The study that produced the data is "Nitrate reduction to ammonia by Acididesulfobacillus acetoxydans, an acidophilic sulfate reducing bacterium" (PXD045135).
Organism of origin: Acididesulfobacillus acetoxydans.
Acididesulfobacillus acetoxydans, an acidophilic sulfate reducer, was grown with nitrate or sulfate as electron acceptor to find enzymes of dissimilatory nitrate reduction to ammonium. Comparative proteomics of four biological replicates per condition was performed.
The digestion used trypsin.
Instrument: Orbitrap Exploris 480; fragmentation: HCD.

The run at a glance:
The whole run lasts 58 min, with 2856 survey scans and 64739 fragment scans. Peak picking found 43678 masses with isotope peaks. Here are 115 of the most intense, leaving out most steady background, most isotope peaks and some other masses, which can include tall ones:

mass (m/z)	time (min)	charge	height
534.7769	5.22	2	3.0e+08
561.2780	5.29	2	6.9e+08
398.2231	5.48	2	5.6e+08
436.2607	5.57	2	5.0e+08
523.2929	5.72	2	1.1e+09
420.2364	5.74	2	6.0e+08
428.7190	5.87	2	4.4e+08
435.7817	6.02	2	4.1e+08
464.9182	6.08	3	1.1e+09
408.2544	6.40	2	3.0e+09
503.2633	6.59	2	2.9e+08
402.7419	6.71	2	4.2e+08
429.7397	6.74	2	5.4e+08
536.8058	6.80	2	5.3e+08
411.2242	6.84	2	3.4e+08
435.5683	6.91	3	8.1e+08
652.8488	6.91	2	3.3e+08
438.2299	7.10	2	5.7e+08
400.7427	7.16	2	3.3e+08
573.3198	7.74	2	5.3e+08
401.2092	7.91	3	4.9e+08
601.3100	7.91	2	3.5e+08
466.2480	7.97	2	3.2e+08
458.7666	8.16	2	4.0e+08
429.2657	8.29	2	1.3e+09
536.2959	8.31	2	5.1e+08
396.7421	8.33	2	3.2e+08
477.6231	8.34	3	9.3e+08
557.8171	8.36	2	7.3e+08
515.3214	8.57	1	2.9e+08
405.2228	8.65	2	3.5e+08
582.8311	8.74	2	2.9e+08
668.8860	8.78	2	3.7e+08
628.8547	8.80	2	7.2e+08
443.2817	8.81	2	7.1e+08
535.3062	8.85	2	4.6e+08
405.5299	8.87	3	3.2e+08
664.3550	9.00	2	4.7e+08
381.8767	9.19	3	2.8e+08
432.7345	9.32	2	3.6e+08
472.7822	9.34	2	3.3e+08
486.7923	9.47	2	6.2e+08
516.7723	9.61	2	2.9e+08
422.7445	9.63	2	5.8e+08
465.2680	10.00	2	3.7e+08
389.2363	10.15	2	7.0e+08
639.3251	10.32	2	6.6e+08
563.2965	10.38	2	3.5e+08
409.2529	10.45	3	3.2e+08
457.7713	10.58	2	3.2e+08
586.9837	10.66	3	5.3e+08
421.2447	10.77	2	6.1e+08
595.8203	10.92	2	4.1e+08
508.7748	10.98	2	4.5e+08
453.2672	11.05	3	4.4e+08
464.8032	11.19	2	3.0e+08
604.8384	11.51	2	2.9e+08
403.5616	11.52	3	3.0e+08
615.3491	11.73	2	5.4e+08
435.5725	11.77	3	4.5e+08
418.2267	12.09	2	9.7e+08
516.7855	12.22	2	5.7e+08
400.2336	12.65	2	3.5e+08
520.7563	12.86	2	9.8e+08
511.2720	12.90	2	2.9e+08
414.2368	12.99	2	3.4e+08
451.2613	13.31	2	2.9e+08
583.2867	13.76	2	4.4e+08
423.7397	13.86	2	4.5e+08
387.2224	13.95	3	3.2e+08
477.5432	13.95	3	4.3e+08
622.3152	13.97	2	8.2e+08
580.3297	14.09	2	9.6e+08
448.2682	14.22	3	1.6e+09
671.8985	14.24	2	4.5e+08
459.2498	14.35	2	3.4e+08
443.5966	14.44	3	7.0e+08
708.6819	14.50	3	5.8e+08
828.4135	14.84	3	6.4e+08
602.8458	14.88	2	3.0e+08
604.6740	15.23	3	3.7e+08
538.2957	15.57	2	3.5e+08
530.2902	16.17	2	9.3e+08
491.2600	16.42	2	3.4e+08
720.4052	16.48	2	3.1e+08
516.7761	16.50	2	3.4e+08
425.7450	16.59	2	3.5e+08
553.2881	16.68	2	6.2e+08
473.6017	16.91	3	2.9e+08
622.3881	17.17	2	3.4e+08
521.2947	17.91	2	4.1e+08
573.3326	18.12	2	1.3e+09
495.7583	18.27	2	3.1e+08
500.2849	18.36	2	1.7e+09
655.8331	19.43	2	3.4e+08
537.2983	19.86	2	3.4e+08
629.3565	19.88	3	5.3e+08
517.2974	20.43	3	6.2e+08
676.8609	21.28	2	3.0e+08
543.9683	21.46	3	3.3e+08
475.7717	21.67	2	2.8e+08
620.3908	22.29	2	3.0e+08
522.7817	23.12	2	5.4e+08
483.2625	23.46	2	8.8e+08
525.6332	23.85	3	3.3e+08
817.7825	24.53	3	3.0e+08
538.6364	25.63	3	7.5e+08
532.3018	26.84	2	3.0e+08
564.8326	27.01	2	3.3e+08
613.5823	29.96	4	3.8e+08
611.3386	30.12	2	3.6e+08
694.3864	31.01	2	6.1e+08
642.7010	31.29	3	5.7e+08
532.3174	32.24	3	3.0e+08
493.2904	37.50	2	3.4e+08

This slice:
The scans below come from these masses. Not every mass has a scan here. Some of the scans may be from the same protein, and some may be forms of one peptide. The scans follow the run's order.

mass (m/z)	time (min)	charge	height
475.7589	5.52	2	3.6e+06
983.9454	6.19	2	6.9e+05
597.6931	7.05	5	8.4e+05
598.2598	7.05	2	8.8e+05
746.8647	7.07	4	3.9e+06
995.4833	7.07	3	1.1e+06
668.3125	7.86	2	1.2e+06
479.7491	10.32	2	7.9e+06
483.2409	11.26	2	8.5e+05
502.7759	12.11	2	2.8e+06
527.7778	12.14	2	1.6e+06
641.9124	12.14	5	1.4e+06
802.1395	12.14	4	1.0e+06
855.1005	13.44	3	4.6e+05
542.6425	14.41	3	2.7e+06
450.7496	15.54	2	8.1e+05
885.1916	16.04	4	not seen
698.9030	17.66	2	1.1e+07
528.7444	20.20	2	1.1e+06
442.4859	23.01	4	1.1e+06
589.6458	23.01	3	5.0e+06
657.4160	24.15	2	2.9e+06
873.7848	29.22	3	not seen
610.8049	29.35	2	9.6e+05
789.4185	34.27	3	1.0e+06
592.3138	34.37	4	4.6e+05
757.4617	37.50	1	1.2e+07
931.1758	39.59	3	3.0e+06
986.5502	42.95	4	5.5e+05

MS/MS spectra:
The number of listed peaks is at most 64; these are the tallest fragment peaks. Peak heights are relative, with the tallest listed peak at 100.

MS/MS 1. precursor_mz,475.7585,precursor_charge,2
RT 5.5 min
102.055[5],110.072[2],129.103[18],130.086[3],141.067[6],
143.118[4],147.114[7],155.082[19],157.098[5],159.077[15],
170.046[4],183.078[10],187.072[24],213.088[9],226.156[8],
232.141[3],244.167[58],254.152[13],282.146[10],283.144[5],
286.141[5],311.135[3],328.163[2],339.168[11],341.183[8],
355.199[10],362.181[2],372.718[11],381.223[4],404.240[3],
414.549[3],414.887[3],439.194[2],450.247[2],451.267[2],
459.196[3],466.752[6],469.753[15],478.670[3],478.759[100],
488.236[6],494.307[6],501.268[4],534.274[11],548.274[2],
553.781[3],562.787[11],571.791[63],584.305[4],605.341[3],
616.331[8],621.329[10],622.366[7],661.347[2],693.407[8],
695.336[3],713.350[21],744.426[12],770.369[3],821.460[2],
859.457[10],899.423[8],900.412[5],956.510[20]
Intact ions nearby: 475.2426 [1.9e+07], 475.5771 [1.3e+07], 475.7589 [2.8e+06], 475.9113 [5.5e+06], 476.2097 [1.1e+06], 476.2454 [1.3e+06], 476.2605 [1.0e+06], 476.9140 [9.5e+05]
Peaks accounted for: 147.114 (y1) | 244.167 (y2) | 381.223 (y3) | 494.307 (y4) | 622.366 (y5) | 693.407 (y6) | 821.460 (y8) | 187.072 (b2) | 129.103 (y1-H2O) | 130.086 (y1-NH3) | 226.156 (y2-H2O) | 605.341 (y5-NH3) | 311.135 (b4-H2O) | 439.194 (b5-H2O) | 102.055 (a1) | 159.077 (a2) | 466.752 (precursor-H2O^2) | 328.163 (internal-GAAQ) | 450.247 (internal-AQIH) | 110.072 (Imm-H)
Call: EGAAQIHPK, probability 99%
From: Aldehyde oxidase and xanthine dehydrogenase, a/b hammerhead domain protein (DEACI_0286, A0A8S0WR06)

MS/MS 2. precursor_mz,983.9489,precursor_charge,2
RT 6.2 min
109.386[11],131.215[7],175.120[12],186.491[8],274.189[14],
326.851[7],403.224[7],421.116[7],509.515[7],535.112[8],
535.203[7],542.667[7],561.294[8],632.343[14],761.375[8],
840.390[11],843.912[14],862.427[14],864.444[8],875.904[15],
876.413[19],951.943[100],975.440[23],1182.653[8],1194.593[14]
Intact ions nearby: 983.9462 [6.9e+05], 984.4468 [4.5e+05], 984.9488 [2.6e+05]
Peaks accounted for: 175.120 (y1) | 274.189 (y2) | 403.224 (y3) | 561.294 (y5) | 632.343 (y6) | 761.375 (y7) | 862.427 (y8) | 1194.593 (y11) | 840.390 (y16^2) | 875.904 (y17^2) | 843.912 (y17-CH4SO^2) | 951.943 (precursor-CH4SO^2) | 975.440 (precursor-NH3^2) | 876.413 (y17^2 13C)
Call: SEAGGQNEGKM[+15.9949]TEAGTEVR, probability 99%
From: Aldehyde oxidase and xanthine dehydrogenase, a/b hammerhead domain protein (DEACI_0286, A0A8S0WR06)

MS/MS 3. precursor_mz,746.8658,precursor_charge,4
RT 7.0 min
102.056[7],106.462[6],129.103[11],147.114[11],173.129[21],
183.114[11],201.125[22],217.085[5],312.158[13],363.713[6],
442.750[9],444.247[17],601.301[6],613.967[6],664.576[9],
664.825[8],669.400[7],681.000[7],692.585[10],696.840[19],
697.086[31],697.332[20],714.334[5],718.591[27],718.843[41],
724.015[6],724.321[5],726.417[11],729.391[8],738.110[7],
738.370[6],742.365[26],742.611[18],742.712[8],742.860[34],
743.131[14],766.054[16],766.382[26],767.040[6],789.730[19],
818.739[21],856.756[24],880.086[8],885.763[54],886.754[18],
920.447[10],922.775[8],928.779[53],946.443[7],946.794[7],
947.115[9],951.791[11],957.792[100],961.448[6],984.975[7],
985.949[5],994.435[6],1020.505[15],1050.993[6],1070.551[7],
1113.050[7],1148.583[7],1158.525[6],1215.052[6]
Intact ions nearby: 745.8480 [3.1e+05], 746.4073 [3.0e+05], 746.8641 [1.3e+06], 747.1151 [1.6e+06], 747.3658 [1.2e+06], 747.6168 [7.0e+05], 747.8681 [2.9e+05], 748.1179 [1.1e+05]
Peaks accounted for: 147.114 (y1) | 444.247 (y4) | 669.400 (y6) | 726.417 (y7) | 363.713 (y7^2) | 442.750 (y9^2) | 1070.551 (y11) | 920.447 (y19^2) | 613.967 (y19^3) | 984.975 (y20^2) | 1020.505 (y21^2) | 1113.050 (y23^2) | 742.365 (y23^3) | 1148.583 (y24^2) | 766.054 (y24^3) | 789.730 (y25^3) | 818.739 (y26^3) | 856.756 (y27^3) | 885.763 (y28^3) | 664.576 (y28^4) | 928.779 (y29^3) | 696.840 (y29^4) | 957.792 (y30^3) | 718.591 (y30^4) | 201.125 (b2) | 1050.993 (b22^2) | 1158.525 (b25^2) | 880.086 (b28^3) | 946.794 (b30^3) | 129.103 (y1-H2O) | 183.114 (b2-H2O) | 312.158 (b3-H2O) | 664.825 (b15-H2O^2) | 742.860 (b16-H2O^2) | 173.129 (a2) | 742.611 (precursor-NH3^4) | 217.085 (internal-SE) | 102.056 (Imm-E) | 697.086 (y29^4 13C) | 697.332 (y29^4 13C2) | 718.843 (y30^4 13C) | 766.382 (y24^3 13C)
Call: ISESNSAAGKAEGSGRPAEDGESAGPKPAEK, probability 99%
From: PRC-barrel domain protein (DEACI_1394, A0A8S0XBC6)

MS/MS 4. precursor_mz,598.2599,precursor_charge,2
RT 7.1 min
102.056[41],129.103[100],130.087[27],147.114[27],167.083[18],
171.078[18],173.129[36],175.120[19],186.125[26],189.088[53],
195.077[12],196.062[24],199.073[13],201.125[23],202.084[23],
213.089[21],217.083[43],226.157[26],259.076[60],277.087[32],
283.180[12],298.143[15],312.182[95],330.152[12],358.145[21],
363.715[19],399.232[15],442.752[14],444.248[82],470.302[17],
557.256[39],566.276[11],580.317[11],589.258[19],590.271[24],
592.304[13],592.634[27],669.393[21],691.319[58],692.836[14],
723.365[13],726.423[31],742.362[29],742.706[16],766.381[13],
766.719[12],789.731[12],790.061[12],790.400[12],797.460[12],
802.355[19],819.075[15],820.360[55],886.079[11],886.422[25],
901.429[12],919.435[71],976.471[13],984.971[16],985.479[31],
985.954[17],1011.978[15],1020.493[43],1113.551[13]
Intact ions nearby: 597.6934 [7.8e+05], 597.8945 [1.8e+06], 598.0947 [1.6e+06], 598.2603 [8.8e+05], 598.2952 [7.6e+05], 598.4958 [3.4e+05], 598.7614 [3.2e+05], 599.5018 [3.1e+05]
Peaks accounted for: 175.120 (y1) | 312.182 (y2) | 590.271 (y4) | 691.319 (y5) | 820.360 (y6) | 919.435 (y7) | 277.087 (b2) | 802.355 (y6-H2O) | 901.429 (y7-H2O) | 213.089 (b2-CH4SO) | 259.076 (b2-H2O) | 358.145 (b3-H2O) | 102.056 (a1) | 589.258 (precursor-H2O^2)
Call: EM[+15.9949]VETYDHR, probability 99%
From: Aminotransferase (DEACI_1965, A0A8S0VXT4)
Probably mixed in: ISESNSAAGKAEGSGRPAEDGESAGPKPAEK/5 at m/z 597.69, with 147.114 (y1) | 201.125 (b2) | 444.248 (y4) | 669.393 (y6) | 726.423 (y7) | 797.460 (y8)

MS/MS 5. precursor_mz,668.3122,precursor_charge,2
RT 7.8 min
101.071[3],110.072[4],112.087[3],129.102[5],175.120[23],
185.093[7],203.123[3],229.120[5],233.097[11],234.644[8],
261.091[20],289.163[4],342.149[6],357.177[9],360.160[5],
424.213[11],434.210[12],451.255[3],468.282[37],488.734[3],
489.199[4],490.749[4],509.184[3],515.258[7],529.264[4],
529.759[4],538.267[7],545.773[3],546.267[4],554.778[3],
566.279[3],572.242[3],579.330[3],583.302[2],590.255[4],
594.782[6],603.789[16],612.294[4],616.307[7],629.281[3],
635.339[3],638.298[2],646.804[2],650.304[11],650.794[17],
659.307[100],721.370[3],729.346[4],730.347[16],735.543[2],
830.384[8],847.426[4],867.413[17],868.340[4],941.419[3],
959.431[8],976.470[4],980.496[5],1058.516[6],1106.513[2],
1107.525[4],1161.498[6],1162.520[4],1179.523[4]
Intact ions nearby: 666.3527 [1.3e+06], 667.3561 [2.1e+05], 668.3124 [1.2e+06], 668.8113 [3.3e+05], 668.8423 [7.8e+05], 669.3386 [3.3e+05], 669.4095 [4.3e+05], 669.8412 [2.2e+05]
Peaks accounted for: 175.120 (y1) | 468.282 (y3) | 583.302 (y4) | 847.426 (y6) | 424.213 (y6^2) | 976.470 (y7) | 488.734 (y7^2) | 538.267 (y8^2) | 603.789 (y9^2) | 261.091 (b2) | 360.160 (b3) | 489.199 (b4) | 590.255 (b5) | 868.340 (b7) | 1161.498 (b9) | 451.255 (y3-NH3) | 566.279 (y4-NH3) | 729.346 (y5-NH3) | 830.384 (y6-NH3) | 959.431 (y7-NH3) | 1058.516 (y8-NH3) | 529.264 (y8-H2O^2) | 529.759 (y8-NH3^2) | 594.782 (y9-H2O^2) | 342.149 (b3-H2O) | 572.242 (b5-H2O) | 233.097 (a2) | 659.307 (precursor-H2O^2) | 229.120 (internal-VE) | 110.072 (Imm-H) | 112.087 (Imm-R-NH3)
Call: EMVETYDHRR, probability 99%
From: Aminotransferase (DEACI_1965, A0A8S0VXT4)

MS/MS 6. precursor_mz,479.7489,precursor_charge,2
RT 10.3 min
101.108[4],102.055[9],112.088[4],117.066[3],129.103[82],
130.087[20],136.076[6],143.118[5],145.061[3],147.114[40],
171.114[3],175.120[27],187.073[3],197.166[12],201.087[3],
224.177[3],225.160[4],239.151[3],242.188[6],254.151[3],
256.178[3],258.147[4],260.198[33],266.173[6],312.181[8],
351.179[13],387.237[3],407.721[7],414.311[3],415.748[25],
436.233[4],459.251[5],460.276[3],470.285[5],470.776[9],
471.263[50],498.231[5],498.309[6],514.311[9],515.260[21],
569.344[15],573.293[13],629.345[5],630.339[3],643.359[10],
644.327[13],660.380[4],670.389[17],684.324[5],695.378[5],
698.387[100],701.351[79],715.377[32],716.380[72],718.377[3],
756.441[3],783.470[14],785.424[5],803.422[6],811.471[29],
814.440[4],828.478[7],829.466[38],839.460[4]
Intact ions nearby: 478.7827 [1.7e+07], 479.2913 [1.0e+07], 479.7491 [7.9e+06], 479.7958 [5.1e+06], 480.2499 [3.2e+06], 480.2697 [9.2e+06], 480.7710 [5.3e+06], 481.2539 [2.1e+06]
Peaks accounted for: 175.120 (y1) | 312.181 (y2) | 459.251 (y3) | 573.293 (y4) | 644.327 (y5) | 701.351 (y6) | 351.179 (y6^2) | 814.440 (y7) | 407.721 (y7^2) | 436.233 (y8^2) | 145.061 (b2) | 258.147 (b3) | 684.324 (y6-NH3) | 117.066 (a2) | 112.088 (Imm-R-NH3)
Call: SGIGANFHR, probability 99%
From: Aldehyde oxidase and xanthine dehydrogenase, a/b hammerhead domain protein (DEACI_0286, A0A8S0WR06)

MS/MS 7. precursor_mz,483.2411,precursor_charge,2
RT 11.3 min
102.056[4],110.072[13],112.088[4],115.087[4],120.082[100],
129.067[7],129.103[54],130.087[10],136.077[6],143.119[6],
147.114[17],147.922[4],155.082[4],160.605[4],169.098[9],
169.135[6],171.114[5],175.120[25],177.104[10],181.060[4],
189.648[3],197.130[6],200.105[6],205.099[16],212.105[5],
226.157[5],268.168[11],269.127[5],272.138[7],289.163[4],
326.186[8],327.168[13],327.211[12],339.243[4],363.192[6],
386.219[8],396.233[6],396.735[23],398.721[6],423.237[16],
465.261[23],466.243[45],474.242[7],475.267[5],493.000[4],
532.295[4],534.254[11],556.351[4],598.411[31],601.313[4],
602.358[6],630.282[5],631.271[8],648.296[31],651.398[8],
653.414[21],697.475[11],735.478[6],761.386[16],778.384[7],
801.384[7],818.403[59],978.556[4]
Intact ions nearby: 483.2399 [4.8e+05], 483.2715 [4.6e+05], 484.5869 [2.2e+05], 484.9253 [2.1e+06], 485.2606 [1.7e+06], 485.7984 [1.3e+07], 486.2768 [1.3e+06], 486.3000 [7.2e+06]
Peaks accounted for: 147.114 (y1) | 363.192 (y3) | 534.254 (y5) | 648.296 (y6) | 761.386 (y7) | 818.403 (y8) | 205.099 (b2) | 129.103 (y1-H2O) | 130.087 (y1-NH3) | 630.282 (y6-H2O) | 631.271 (y6-NH3) | 801.384 (y8-NH3) | 177.104 (a2) | 474.242 (precursor-H2O^2) | 102.056 (Imm-E) | 120.082 (Imm-F)
Call: FGLNNGSEK, probability 99%
From: RNA polymerase sigma factor (DEACI_0181, A0A8S0X6Y0)

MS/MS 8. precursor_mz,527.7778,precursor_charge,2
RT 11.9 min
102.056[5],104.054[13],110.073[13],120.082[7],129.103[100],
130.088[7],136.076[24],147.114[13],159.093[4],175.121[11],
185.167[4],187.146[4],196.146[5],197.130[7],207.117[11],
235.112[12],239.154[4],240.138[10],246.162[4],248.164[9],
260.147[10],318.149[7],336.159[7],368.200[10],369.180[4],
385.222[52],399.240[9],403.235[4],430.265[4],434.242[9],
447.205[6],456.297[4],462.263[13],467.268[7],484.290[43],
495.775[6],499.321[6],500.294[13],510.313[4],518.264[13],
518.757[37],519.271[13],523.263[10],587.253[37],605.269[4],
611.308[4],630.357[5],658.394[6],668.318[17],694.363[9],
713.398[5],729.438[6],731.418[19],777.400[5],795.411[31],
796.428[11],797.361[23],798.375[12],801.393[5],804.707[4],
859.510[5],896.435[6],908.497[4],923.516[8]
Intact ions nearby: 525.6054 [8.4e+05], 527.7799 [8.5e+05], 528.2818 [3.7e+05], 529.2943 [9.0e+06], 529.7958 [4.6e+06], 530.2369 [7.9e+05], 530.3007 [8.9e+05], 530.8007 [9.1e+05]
Peaks accounted for: 147.114 (y1) | 248.164 (y2) | 434.242 (y3) | 694.363 (y5) | 795.411 (y6) | 923.516 (y7) | 462.263 (y7^2) | 260.147 (b2) | 129.103 (y1-H2O) | 130.088 (y1-NH3) | 731.418 (y6-CH4SO) | 777.400 (y6-H2O) | 859.510 (y7-CH4SO) | 430.265 (y7-CH4SO^2) | 519.271 (precursor-NH3^2) | 104.054 (Imm-M) | 159.093 (Imm-W)
Call: MKTM[+15.9949]IWTK, probability 98%
From: HTH ArsR-type DNA-binding domain protein (DEACI_2871, A0A8S0W425)

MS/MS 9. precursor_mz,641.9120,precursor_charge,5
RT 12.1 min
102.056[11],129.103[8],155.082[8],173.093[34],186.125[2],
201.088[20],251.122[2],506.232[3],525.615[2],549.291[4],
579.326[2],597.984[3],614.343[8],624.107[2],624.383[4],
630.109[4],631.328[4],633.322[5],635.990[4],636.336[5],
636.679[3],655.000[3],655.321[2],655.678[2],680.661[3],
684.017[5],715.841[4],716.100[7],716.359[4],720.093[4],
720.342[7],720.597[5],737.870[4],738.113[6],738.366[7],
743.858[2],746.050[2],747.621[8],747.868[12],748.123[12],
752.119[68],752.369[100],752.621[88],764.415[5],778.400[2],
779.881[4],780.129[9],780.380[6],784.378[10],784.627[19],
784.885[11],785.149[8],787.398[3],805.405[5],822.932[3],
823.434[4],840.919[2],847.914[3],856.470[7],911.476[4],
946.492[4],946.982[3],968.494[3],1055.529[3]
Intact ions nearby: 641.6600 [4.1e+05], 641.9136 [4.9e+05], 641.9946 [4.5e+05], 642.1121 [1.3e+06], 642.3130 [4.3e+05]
Peaks accounted for: 579.326 (y4) | 764.415 (y6) | 911.476 (y7) | 968.494 (y8) | 1055.529 (y9) | 805.405 (y14^2) | 946.492 (y17^2) | 631.328 (y17^3) | 655.000 (y18^3) | 684.017 (y19^3) | 746.050 (y21^3) | 784.378 (y22^3) | 201.088 (b2) | 655.321 (b7) | 129.103 (y1-H2O) | 747.868 (y13-H2O^2) | 173.093 (a2) | 102.056 (Imm-E)
Call: AEGSGRPAEDGESAGPKPAEKESGFNAFERK, probability 90%
From: PRC-barrel domain protein (DEACI_1394, A0A8S0XBC6)

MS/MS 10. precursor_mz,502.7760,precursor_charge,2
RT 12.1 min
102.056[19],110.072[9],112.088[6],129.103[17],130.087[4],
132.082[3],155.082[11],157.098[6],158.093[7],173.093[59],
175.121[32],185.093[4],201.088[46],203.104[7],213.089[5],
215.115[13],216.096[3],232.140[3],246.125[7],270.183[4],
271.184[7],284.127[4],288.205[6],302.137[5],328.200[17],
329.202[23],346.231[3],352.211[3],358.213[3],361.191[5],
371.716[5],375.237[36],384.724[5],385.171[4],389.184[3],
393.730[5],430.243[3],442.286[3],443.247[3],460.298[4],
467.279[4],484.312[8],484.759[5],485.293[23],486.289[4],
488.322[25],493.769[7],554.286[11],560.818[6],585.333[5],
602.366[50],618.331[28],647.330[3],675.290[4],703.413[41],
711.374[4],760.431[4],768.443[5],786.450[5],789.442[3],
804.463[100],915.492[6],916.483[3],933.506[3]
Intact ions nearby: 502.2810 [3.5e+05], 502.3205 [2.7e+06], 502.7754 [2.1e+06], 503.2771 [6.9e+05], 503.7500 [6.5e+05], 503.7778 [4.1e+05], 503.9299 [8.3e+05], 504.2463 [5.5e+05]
Peaks accounted for: 175.121 (y1) | 288.205 (y2) | 375.237 (y3) | 488.322 (y4) | 602.366 (y5) | 703.413 (y6) | 352.211 (y6^2) | 804.463 (y7) | 933.506 (y8) | 201.088 (b2) | 302.137 (b3) | 158.093 (y1-NH3) | 358.213 (y3-NH3) | 786.450 (y7-H2O) | 393.730 (y7-H2O^2) | 915.492 (y8-H2O) | 916.483 (y8-NH3) | 284.127 (b3-H2O) | 385.171 (b4-H2O) | 173.093 (a2) | 493.769 (precursor-H2O^2) | 185.093 (internal-TT-H2O) | 203.104 (internal-TT) | 102.056 (Imm-E) | 112.088 (Imm-R-NH3)
Call: AETTNISIR, probability 99%
From: RelB antitoxin (DEACI_0183, A0A8S0XUL9)

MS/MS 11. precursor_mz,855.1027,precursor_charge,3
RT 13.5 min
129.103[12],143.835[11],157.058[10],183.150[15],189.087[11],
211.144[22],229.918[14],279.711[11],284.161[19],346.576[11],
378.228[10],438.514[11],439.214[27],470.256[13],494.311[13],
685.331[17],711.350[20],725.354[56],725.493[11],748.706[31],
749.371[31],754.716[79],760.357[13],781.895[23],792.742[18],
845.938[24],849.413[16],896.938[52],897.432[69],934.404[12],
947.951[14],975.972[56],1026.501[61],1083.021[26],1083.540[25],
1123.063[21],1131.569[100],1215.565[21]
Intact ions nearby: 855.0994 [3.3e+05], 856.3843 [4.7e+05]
Peaks accounted for: 760.357 (y8) | 896.938 (y17^2) | 975.972 (y19^2) | 1026.501 (y20^2) | 1083.021 (y21^2) | 1131.569 (y22^2) | 754.716 (y22^3) | 189.087 (b2) | 129.103 (y1-H2O) | 1215.565 (y12-NH3) | 1123.063 (y22-NH3^2) | 284.161 (b3-H2O) | 849.413 (precursor-NH3^3) | 897.432 (y17^2 13C)
Call: TSLPLTGTPYSRGQKSEAGGQNEGK, probability 90%
From: Aldehyde oxidase and xanthine dehydrogenase, a/b hammerhead domain protein (DEACI_0286, A0A8S0WR06)

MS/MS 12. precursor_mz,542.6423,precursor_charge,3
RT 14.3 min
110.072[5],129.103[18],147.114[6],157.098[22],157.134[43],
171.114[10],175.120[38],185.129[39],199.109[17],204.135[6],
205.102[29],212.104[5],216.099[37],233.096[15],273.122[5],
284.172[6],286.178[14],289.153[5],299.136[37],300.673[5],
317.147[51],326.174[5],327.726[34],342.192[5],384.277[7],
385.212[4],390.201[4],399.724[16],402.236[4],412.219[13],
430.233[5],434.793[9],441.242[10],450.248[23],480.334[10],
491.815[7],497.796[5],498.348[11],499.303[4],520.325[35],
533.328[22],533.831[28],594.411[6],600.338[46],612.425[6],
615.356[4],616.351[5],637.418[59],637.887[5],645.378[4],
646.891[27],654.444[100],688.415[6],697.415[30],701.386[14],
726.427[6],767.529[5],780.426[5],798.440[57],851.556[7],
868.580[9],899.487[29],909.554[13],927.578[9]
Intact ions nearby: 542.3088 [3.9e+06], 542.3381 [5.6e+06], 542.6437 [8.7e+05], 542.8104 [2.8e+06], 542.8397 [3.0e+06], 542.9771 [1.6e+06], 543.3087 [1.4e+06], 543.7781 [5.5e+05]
Peaks accounted for: 147.114 (y1) | 284.172 (y2) | 499.303 (y4) | 726.427 (y6) | 646.891 (y11^2) | 697.415 (y12^2) | 233.096 (b2) | 129.103 (y1-H2O) | 637.887 (y11-H2O^2) | 688.415 (y12-H2O^2) | 205.102 (a2) | 110.072 (Imm-H)
Call: TMTPEVLKNISKHK, probability 90%
From: PRC-barrel domain protein (DEACI_1394, A0A8S0XBC6)
Probably mixed in: TNTIPLIRR/2 at m/z 542.34, with 175.120 (y1) | 216.099 (b2) | 317.147 (b3) | 430.233 (b4) | 654.444 (y5) | 767.529 (y6) | 868.580 (y7) | 909.554 (b8)

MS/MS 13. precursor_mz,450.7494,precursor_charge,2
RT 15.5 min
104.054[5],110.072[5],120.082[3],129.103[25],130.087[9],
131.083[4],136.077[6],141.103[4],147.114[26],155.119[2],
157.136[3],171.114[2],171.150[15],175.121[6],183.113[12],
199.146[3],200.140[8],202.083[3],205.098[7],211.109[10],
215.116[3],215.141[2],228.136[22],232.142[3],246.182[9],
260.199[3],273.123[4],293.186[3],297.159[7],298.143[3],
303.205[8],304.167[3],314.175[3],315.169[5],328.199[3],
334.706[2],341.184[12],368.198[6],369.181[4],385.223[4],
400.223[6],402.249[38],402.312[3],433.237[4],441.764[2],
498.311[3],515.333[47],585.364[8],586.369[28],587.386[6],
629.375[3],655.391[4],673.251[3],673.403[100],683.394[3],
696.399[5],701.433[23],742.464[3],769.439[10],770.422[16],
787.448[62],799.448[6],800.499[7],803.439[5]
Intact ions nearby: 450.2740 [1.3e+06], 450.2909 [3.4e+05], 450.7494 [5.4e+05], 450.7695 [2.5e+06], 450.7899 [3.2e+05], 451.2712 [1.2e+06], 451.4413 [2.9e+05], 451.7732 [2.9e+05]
Peaks accounted for: 147.114 (y1) | 260.199 (y2) | 585.364 (y5) | 293.186 (y5^2) | 334.706 (y6^2) | 799.448 (y7) | 400.223 (y7^2) | 129.103 (y1-H2O) | 130.087 (y1-NH3) | 104.054 (Imm-M)
Call: TMT[-18.0106]PEVLK, probability 40%
From: PRC-barrel domain protein (DEACI_1394, A0A8S0XBC6), if the peptide is right

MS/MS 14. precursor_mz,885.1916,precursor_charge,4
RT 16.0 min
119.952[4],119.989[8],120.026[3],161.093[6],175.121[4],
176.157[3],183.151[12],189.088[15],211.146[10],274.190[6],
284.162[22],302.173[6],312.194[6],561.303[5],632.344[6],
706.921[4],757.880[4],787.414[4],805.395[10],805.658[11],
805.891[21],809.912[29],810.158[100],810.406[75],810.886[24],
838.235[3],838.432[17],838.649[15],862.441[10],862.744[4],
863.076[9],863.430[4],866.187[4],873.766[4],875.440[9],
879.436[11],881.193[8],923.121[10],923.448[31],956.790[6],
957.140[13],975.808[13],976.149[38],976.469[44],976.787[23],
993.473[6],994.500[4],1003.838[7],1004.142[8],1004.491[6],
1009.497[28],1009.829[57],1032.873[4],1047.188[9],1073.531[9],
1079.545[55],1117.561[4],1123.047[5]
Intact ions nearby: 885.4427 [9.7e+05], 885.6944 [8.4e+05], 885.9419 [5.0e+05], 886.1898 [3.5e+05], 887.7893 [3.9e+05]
Relative to scan 2, this peptide measures about 1570.85 Da heavier. Shared peaks include that scan's y1, y2, y5, y6 and y8.
Peaks accounted for: 175.121 (y1) | 274.190 (y2) | 561.303 (y5) | 632.344 (y6) | 862.441 (y8) | 993.473 (y9) | 923.121 (y26^3) | 956.790 (y27^3) | 975.808 (y28^3) | 1009.497 (y29^3) | 1047.188 (y30^3) | 1079.545 (y31^3) | 189.088 (b2) | 302.173 (b3) | 976.469 (y9-NH3) | 923.448 (y18-H2O^2) | 284.162 (b3-H2O) | 161.093 (a2) | 312.194 (internal-PLT) | 976.149 (y28^3 13C) | 1009.829 (y29^3 13C)
Call: TSLPLTGTPYSRGQKSEAGGQNEGKMTEAGTEVR, probability 90%
From: Aldehyde oxidase and xanthine dehydrogenase, a/b hammerhead domain protein (DEACI_0286, A0A8S0WR06)

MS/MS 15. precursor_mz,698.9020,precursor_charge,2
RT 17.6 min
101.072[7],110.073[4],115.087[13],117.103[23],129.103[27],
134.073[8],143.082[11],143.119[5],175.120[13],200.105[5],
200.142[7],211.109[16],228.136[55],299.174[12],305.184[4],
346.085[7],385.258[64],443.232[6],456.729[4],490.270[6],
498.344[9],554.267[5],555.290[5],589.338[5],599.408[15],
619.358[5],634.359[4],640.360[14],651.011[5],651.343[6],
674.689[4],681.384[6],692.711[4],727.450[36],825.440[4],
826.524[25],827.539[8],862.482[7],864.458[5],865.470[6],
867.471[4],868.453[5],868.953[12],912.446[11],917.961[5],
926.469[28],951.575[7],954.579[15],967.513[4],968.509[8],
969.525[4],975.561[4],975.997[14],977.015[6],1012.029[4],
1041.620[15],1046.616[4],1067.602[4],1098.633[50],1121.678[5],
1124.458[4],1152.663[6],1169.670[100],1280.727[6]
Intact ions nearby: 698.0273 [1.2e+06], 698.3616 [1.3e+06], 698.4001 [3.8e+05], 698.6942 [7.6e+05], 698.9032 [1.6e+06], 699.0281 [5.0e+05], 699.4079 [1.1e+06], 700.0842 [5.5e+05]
Peaks accounted for: 175.120 (y1) | 385.258 (y3) | 498.344 (y4) | 727.450 (y6) | 826.524 (y7) | 954.579 (y8) | 1041.620 (y9) | 1098.633 (y10) | 1169.670 (y11) | 228.136 (b2) | 299.174 (b3) | 443.232 (b5) | 640.360 (y12-H2O^2) | 211.109 (b2-NH3) | 200.142 (a2) | 200.105 (internal-QA) | 101.072 (Imm-Q)
Call: VQAGSQVQTIPLR, probability 99%
From: Peptidase S11 D-alanyl-D-alanine carboxypeptidase 1 (DEACI_0303, A0A8S0X190)
Probably mixed in: GIVLREPSVVAIDKTTNKR/3 at m/z 699.42, with 619.358 (y5) | 862.482 (y7) | 951.575 (b9) | 975.561 (y8) | 1121.678 (b11)

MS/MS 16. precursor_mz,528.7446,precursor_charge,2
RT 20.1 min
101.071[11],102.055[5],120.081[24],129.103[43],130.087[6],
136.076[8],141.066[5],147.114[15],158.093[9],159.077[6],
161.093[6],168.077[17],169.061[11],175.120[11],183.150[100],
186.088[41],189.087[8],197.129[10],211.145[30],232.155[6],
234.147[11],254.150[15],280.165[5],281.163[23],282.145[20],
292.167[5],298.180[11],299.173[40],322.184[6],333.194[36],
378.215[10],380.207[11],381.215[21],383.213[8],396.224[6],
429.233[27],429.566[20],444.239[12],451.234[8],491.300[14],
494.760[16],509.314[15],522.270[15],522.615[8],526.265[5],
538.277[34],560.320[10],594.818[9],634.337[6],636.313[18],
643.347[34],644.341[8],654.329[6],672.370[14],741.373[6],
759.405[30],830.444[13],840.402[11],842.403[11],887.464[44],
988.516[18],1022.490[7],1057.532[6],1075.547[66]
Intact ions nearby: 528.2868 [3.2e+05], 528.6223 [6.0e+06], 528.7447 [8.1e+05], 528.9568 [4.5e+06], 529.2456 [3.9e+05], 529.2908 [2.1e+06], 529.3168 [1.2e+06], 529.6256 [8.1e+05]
Peaks accounted for: 175.120 (y1) | 451.234 (y3) | 522.270 (y4) | 636.313 (y5) | 840.402 (y7) | 158.093 (y1-NH3) | 102.055 (a1) | 189.087 (a2) | 120.081 (Imm-F)
Call: ESGFNAFER, probability 90%
From: PRC-barrel domain protein (DEACI_1394, A0A8S0XBC6)
Probably mixed in: QGIPISTGASYKFSK/3 at m/z 528.62, with 147.114 (y1) | 186.088 (b2) | 234.147 (y2) | 299.173 (b3) | 381.215 (y3) | 396.224 (b4) | 509.314 (b5) | 759.405 (y6) | 830.444 (y7) | 887.464 (y8) | 988.516 (y9) | 1075.547 (b11)

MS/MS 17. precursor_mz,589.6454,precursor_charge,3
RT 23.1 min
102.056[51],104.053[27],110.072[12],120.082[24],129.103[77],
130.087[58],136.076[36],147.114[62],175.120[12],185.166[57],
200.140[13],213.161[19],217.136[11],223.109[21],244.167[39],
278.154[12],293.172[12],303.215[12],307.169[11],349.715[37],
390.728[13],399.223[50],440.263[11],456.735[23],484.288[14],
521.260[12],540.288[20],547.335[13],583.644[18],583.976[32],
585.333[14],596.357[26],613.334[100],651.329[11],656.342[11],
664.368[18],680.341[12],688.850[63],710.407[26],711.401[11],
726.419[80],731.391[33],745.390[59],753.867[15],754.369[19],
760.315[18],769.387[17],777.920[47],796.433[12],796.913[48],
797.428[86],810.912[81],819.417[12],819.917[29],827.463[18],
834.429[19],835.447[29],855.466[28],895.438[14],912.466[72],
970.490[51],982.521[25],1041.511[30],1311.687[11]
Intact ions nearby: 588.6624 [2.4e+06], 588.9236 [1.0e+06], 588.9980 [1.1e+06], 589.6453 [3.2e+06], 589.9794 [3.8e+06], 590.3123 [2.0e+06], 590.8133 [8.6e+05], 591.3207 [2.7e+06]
Peaks accounted for: 147.114 (y1) | 278.154 (y2) | 710.407 (y5) | 399.223 (y6^2) | 912.466 (y7) | 456.735 (y7^2) | 1041.511 (y8) | 521.260 (y8^2) | 834.429 (y13^2) | 213.161 (b2) | 484.288 (b4) | 613.334 (b5) | 307.169 (b5^2) | 726.419 (b6) | 855.466 (b7) | 970.490 (b8) | 688.850 (b11^2) | 745.390 (b12^2) | 810.912 (b13^2) | 129.103 (y1-H2O) | 130.087 (y1-NH3) | 895.438 (y7-NH3) | 680.341 (b11-NH3^2) | 185.166 (a2) | 827.463 (a7) | 583.644 (precursor-H2O^3) | 583.976 (precursor-NH3^3) | 102.056 (Imm-E) | 104.053 (Imm-M) | 136.076 (Imm-Y)
Call: VIRDELEDSYRLMK, probability 99%
From: HTH ArsR-type DNA-binding domain protein (DEACI_2871, A0A8S0W425)

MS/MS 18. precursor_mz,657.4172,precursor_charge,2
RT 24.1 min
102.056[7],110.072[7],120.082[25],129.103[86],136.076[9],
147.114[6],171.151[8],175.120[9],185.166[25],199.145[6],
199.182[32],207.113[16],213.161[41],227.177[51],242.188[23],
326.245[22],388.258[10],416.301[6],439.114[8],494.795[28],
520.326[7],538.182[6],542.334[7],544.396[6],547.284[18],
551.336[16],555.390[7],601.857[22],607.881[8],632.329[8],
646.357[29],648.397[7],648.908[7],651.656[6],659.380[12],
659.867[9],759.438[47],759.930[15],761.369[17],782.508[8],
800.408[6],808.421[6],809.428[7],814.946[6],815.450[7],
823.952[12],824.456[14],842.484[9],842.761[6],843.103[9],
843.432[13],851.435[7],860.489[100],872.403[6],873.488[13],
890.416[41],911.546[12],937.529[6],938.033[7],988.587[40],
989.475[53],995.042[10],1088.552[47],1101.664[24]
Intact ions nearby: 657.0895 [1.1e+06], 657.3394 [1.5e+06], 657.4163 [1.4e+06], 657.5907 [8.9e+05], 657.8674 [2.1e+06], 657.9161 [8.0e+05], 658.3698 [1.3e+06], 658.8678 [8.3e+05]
Peaks accounted for: 175.120 (y1) | 547.284 (y5) | 646.357 (y6) | 759.438 (y7) | 860.489 (y8) | 988.587 (y9) | 494.795 (y9^2) | 1101.664 (y10) | 551.336 (y10^2) | 607.881 (y11^2) | 213.161 (b2) | 326.245 (b3) | 555.390 (b5) | 842.484 (y8-H2O) | 542.334 (y10-H2O^2) | 185.166 (a2) | 648.908 (precursor-NH3^2) | 102.056 (Imm-E)
Call: VLLKTLVTEAAR, probability 99%
From: Aldehyde oxidase and xanthine dehydrogenase, a/b hammerhead domain protein (DEACI_0286, A0A8S0WR06)
Probably mixed in: LLVVEEEDGLAK/2 at m/z 657.87, with 147.114 (y1) | 227.177 (b2) | 388.258 (y4) | 632.329 (y6) | 761.369 (y7) | 890.416 (y8) | 1088.552 (y10)

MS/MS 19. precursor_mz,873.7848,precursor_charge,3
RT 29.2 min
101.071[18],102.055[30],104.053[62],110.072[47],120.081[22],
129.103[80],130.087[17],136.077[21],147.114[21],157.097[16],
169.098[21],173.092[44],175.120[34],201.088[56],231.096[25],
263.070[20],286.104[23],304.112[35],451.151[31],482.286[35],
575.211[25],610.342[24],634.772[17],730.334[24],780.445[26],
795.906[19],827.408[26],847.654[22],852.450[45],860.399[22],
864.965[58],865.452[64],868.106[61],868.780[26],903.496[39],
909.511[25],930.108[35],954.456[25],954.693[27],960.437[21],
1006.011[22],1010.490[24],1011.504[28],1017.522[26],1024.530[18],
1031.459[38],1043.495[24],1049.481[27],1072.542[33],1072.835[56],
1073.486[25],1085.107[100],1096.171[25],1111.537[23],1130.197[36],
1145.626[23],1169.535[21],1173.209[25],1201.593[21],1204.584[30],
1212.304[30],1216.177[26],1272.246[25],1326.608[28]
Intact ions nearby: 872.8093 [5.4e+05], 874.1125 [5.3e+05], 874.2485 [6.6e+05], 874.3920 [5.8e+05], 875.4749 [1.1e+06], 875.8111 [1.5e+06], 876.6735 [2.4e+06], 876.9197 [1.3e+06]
Peaks accounted for: 147.114 (y1) | 903.496 (y9) | 1017.522 (y10) | 1145.626 (y11) | 1085.107 (y20^2) | 304.112 (b3) | 451.151 (b4) | 1201.593 (b22^2) | 129.103 (y1-H2O) | 130.087 (y1-NH3) | 286.104 (b3-H2O) | 852.450 (precursor-CH4SO^3) | 868.106 (precursor-NH3^3) | 102.055 (Imm-E) | 104.053 (Imm-M) | 136.077 (Imm-Y)
Call: STDM[+15.9949]PETEVLIIEKNPSPLAYGAK, probability 90%
From: Aldehyde oxidase and xanthine dehydrogenase, a/b hammerhead domain protein (DEACI_0286, A0A8S0WR06)

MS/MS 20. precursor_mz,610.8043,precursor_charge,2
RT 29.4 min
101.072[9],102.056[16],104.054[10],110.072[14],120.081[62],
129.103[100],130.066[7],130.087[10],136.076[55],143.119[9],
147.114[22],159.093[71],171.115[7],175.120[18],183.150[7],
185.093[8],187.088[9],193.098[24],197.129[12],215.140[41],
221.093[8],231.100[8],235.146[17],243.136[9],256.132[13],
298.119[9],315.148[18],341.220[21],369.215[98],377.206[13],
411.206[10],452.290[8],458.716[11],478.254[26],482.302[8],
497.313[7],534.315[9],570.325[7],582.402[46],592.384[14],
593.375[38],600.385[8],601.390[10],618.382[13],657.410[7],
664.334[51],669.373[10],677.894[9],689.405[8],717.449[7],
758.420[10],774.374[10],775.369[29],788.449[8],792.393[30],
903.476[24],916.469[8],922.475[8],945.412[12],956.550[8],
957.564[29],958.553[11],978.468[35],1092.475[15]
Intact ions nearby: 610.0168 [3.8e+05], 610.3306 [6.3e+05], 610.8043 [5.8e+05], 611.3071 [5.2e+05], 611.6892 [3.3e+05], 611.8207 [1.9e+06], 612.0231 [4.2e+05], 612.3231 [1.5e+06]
Peaks accounted for: 147.114 (y1) | 377.206 (y3) | 478.254 (y4) | 664.334 (y5) | 792.393 (y6) | 978.468 (y7) | 243.136 (b2) | 129.103 (y1-H2O) | 130.087 (y1-NH3) | 775.369 (y6-NH3) | 411.206 (b3-H2O) | 102.056 (a1) | 215.140 (a2) | 101.072 (Imm-Q) | 159.093 (Imm-W)
Call: ELWQWTTEK, probability 99%
From: Formiminotransferase-cyclodeaminase protein (DEACI_2511, A0A8S0WZR2)

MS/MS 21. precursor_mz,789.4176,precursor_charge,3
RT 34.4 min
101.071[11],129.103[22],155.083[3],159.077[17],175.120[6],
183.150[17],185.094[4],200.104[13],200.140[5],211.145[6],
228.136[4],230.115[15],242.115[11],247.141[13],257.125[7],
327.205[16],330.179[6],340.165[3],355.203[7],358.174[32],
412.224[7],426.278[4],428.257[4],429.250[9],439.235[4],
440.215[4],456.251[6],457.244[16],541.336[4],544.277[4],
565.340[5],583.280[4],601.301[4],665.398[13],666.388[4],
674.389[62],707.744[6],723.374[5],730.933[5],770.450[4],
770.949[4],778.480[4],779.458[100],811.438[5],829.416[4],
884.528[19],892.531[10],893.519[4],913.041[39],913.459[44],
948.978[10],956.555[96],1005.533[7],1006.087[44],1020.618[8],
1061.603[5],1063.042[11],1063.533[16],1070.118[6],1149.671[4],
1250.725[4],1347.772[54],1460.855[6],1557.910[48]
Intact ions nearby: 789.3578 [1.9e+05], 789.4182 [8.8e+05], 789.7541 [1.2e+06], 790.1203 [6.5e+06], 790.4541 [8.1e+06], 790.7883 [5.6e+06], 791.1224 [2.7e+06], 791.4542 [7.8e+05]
Peaks accounted for: 175.120 (y1) | 723.374 (y12^2) | 829.416 (y14^2) | 913.459 (y16^2) | 948.978 (y17^2) | 1063.042 (y19^2) | 541.336 (b5) | 1005.533 (b10-NH3)
Call: LKDLAPAPDTWLVAWGDADRR, probability 90%
From: Exonuclease (DEACI_1594, A0A8S0W895)

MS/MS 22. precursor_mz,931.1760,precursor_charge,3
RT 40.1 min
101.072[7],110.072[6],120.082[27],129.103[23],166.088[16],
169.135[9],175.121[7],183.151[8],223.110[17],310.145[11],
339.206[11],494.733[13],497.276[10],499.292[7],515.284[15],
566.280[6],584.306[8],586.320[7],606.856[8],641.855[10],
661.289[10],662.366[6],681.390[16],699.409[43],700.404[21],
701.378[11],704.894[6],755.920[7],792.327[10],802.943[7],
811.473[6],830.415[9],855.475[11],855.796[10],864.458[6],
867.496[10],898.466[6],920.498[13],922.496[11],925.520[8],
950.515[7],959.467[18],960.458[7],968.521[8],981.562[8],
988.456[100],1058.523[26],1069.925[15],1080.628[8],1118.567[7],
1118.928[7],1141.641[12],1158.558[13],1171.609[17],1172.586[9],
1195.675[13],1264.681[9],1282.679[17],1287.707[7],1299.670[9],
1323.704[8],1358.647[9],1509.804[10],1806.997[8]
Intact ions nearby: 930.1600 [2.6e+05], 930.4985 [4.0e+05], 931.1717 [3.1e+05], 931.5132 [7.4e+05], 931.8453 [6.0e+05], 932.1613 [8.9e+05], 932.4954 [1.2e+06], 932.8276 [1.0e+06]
Peaks accounted for: 166.088 (y1) | 223.110 (y2) | 310.145 (y3) | 830.415 (y8) | 959.467 (y9) | 1058.523 (y10) | 1171.609 (y11) | 1299.670 (y12) | 1509.804 (y14) | 499.292 (b5) | 699.409 (b7) | 867.496 (b9) | 1195.675 (b12) | 641.855 (b13^2) | 981.562 (b19^2) | 681.390 (b7-H2O) | 1264.681 (b13-H2O) | 339.206 (internal-PLQ) | 497.276 (internal-PATIN) | 584.306 (internal-PATINS) | 101.072 (Imm-Q) | 120.082 (Imm-F)
Call: LAKGETVPATINSPLQLVEKGTSFSGF, probability 90%
From: D-ribose-binding protein (DEACI_0201, A0A8S0X6Z2)

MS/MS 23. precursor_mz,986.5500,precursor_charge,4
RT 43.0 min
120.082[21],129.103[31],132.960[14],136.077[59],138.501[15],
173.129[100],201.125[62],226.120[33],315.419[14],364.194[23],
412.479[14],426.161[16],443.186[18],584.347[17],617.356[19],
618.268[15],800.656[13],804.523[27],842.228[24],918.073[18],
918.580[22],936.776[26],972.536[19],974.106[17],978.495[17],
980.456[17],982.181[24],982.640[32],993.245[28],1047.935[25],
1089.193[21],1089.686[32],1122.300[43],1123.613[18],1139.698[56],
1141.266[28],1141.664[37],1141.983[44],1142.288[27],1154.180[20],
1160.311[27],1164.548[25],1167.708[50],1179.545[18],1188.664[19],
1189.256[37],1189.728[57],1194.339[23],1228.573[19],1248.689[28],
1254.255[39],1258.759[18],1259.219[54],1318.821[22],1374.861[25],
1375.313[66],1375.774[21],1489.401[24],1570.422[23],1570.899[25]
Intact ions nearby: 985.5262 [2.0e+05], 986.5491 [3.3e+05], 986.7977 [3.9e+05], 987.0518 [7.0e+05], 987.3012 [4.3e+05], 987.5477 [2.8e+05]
Peaks accounted for: 617.356 (y6) | 1167.708 (y12) | 584.347 (y12^2) | 804.523 (y16^2) | 918.073 (y18^2) | 1089.193 (y21^2) | 1139.698 (y22^2) | 1122.300 (y31^3) | 1160.311 (y33^3) | 201.125 (b2) | 982.181 (b27^3) | 129.103 (y1-H2O) | 173.129 (a2) | 226.120 (internal-PAG) | 136.077 (Imm-Y) | 918.580 (y18^2 13C) | 1089.686 (y21^2 13C)
Call: TVYTGGPQYDINQEVTTLQQVIAKKPAGILVTAINAK, probability 90%
From: Monosaccharide ABC transporter substrate-binding protein, CUT2 (DEACI_1451, A0A8S0W2M5)

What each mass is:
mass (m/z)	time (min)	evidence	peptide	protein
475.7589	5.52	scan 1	EGAAQIHPK	Aldehyde oxidase and xanthine dehydrogenase, a/b hammerhead domain protein (A0A8S0WR06)
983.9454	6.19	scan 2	SEAGGQNEGKM[+15.9949]TEAGTEVR	Aldehyde oxidase and xanthine dehydrogenase, a/b hammerhead domain protein (A0A8S0WR06)
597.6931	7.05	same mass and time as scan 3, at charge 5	ISESNSAAGKAEGSGRPAEDGESAGPKPAEK	PRC-barrel domain protein (A0A8S0XBC6)
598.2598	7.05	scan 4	EM[+15.9949]VETYDHR	Aminotransferase (A0A8S0VXT4)
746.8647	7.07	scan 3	ISESNSAAGKAEGSGRPAEDGESAGPKPAEK	PRC-barrel domain protein (A0A8S0XBC6)
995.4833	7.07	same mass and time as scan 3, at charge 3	ISESNSAAGKAEGSGRPAEDGESAGPKPAEK	PRC-barrel domain protein (A0A8S0XBC6)
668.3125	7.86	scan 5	EMVETYDHRR	Aminotransferase (A0A8S0VXT4)
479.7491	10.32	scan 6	SGIGANFHR	Aldehyde oxidase and xanthine dehydrogenase, a/b hammerhead domain protein (A0A8S0WR06)
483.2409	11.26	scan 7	FGLNNGSEK	RNA polymerase sigma factor (A0A8S0X6Y0)
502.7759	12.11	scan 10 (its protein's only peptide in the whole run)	AETTNISIR	RelB antitoxin (A0A8S0XUL9) (rests on one peptide)
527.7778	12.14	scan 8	MKTM[+15.9949]IWTK	HTH ArsR-type DNA-binding domain protein (A0A8S0W425)
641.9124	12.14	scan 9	AEGSGRPAEDGESAGPKPAEKESGFNAFERK	PRC-barrel domain protein (A0A8S0XBC6)
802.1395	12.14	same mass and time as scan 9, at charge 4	AEGSGRPAEDGESAGPKPAEKESGFNAFERK	PRC-barrel domain protein (A0A8S0XBC6)
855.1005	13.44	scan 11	TSLPLTGTPYSRGQKSEAGGQNEGK	Aldehyde oxidase and xanthine dehydrogenase, a/b hammerhead domain protein (A0A8S0WR06)
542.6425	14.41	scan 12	TMTPEVLKNISKHK	PRC-barrel domain protein (A0A8S0XBC6)
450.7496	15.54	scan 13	TMT[-18.0106]PEVLK (only a guess)	PRC-barrel domain protein (A0A8S0XBC6), if the peptide is right
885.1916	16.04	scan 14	TSLPLTGTPYSRGQKSEAGGQNEGKMTEAGTEVR	Aldehyde oxidase and xanthine dehydrogenase, a/b hammerhead domain protein (A0A8S0WR06)
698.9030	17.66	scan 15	VQAGSQVQTIPLR	Peptidase S11 D-alanyl-D-alanine carboxypeptidase 1 (A0A8S0X190)
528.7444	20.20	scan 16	ESGFNAFER	PRC-barrel domain protein (A0A8S0XBC6)
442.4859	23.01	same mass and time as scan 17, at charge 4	VIRDELEDSYRLMK	HTH ArsR-type DNA-binding domain protein (A0A8S0W425)
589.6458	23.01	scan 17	VIRDELEDSYRLMK	HTH ArsR-type DNA-binding domain protein (A0A8S0W425)
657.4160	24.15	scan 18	VLLKTLVTEAAR	Aldehyde oxidase and xanthine dehydrogenase, a/b hammerhead domain protein (A0A8S0WR06)
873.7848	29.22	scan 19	STDM[+15.9949]PETEVLIIEKNPSPLAYGAK	Aldehyde oxidase and xanthine dehydrogenase, a/b hammerhead domain protein (A0A8S0WR06)
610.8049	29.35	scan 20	ELWQWTTEK	Formiminotransferase-cyclodeaminase protein (A0A8S0WZR2)
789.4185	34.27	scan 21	LKDLAPAPDTWLVAWGDADRR	Exonuclease (A0A8S0W895)
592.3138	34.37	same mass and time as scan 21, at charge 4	LKDLAPAPDTWLVAWGDADRR	Exonuclease (A0A8S0W895)
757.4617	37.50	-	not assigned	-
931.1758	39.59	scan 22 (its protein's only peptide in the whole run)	LAKGETVPATINSPLQLVEKGTSFSGF	D-ribose-binding protein (A0A8S0X6Z2) (rests on one peptide)
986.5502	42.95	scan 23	TVYTGGPQYDINQEVTTLQQVIAKKPAGILVTAINAK	Monosaccharide ABC transporter substrate-binding protein, CUT2 (A0A8S0W2M5)

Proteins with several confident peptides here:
- Scans 1, 2, 6, 11, 14, 18 and 19: 7 peptides of Aldehyde oxidase and xanthine dehydrogenase, a/b hammerhead domain protein (DEACI_0286, A0A8S0WR06). These scans cover residues 160-168, 203-214, 295-303, 788-811 and 838-871 of its 882 residues.
- Scans 3, 9, 12 and 16: 4 peptides of PRC-barrel domain protein (DEACI_1394, A0A8S0XBC6). These scans cover residues 162-202 and 229-242 of its 253 residues. Scan 13 may belong here too.
- Scans 4 and 5: 2 peptides of Aminotransferase (DEACI_1965, A0A8S0VXT4). These scans cover residues 288-297 of its 386 residues.
- Scans 8 and 17: 2 peptides of HTH ArsR-type DNA-binding domain protein (DEACI_2871, A0A8S0W425). These scans cover residues 3-10 and 92-105 of its 108 residues.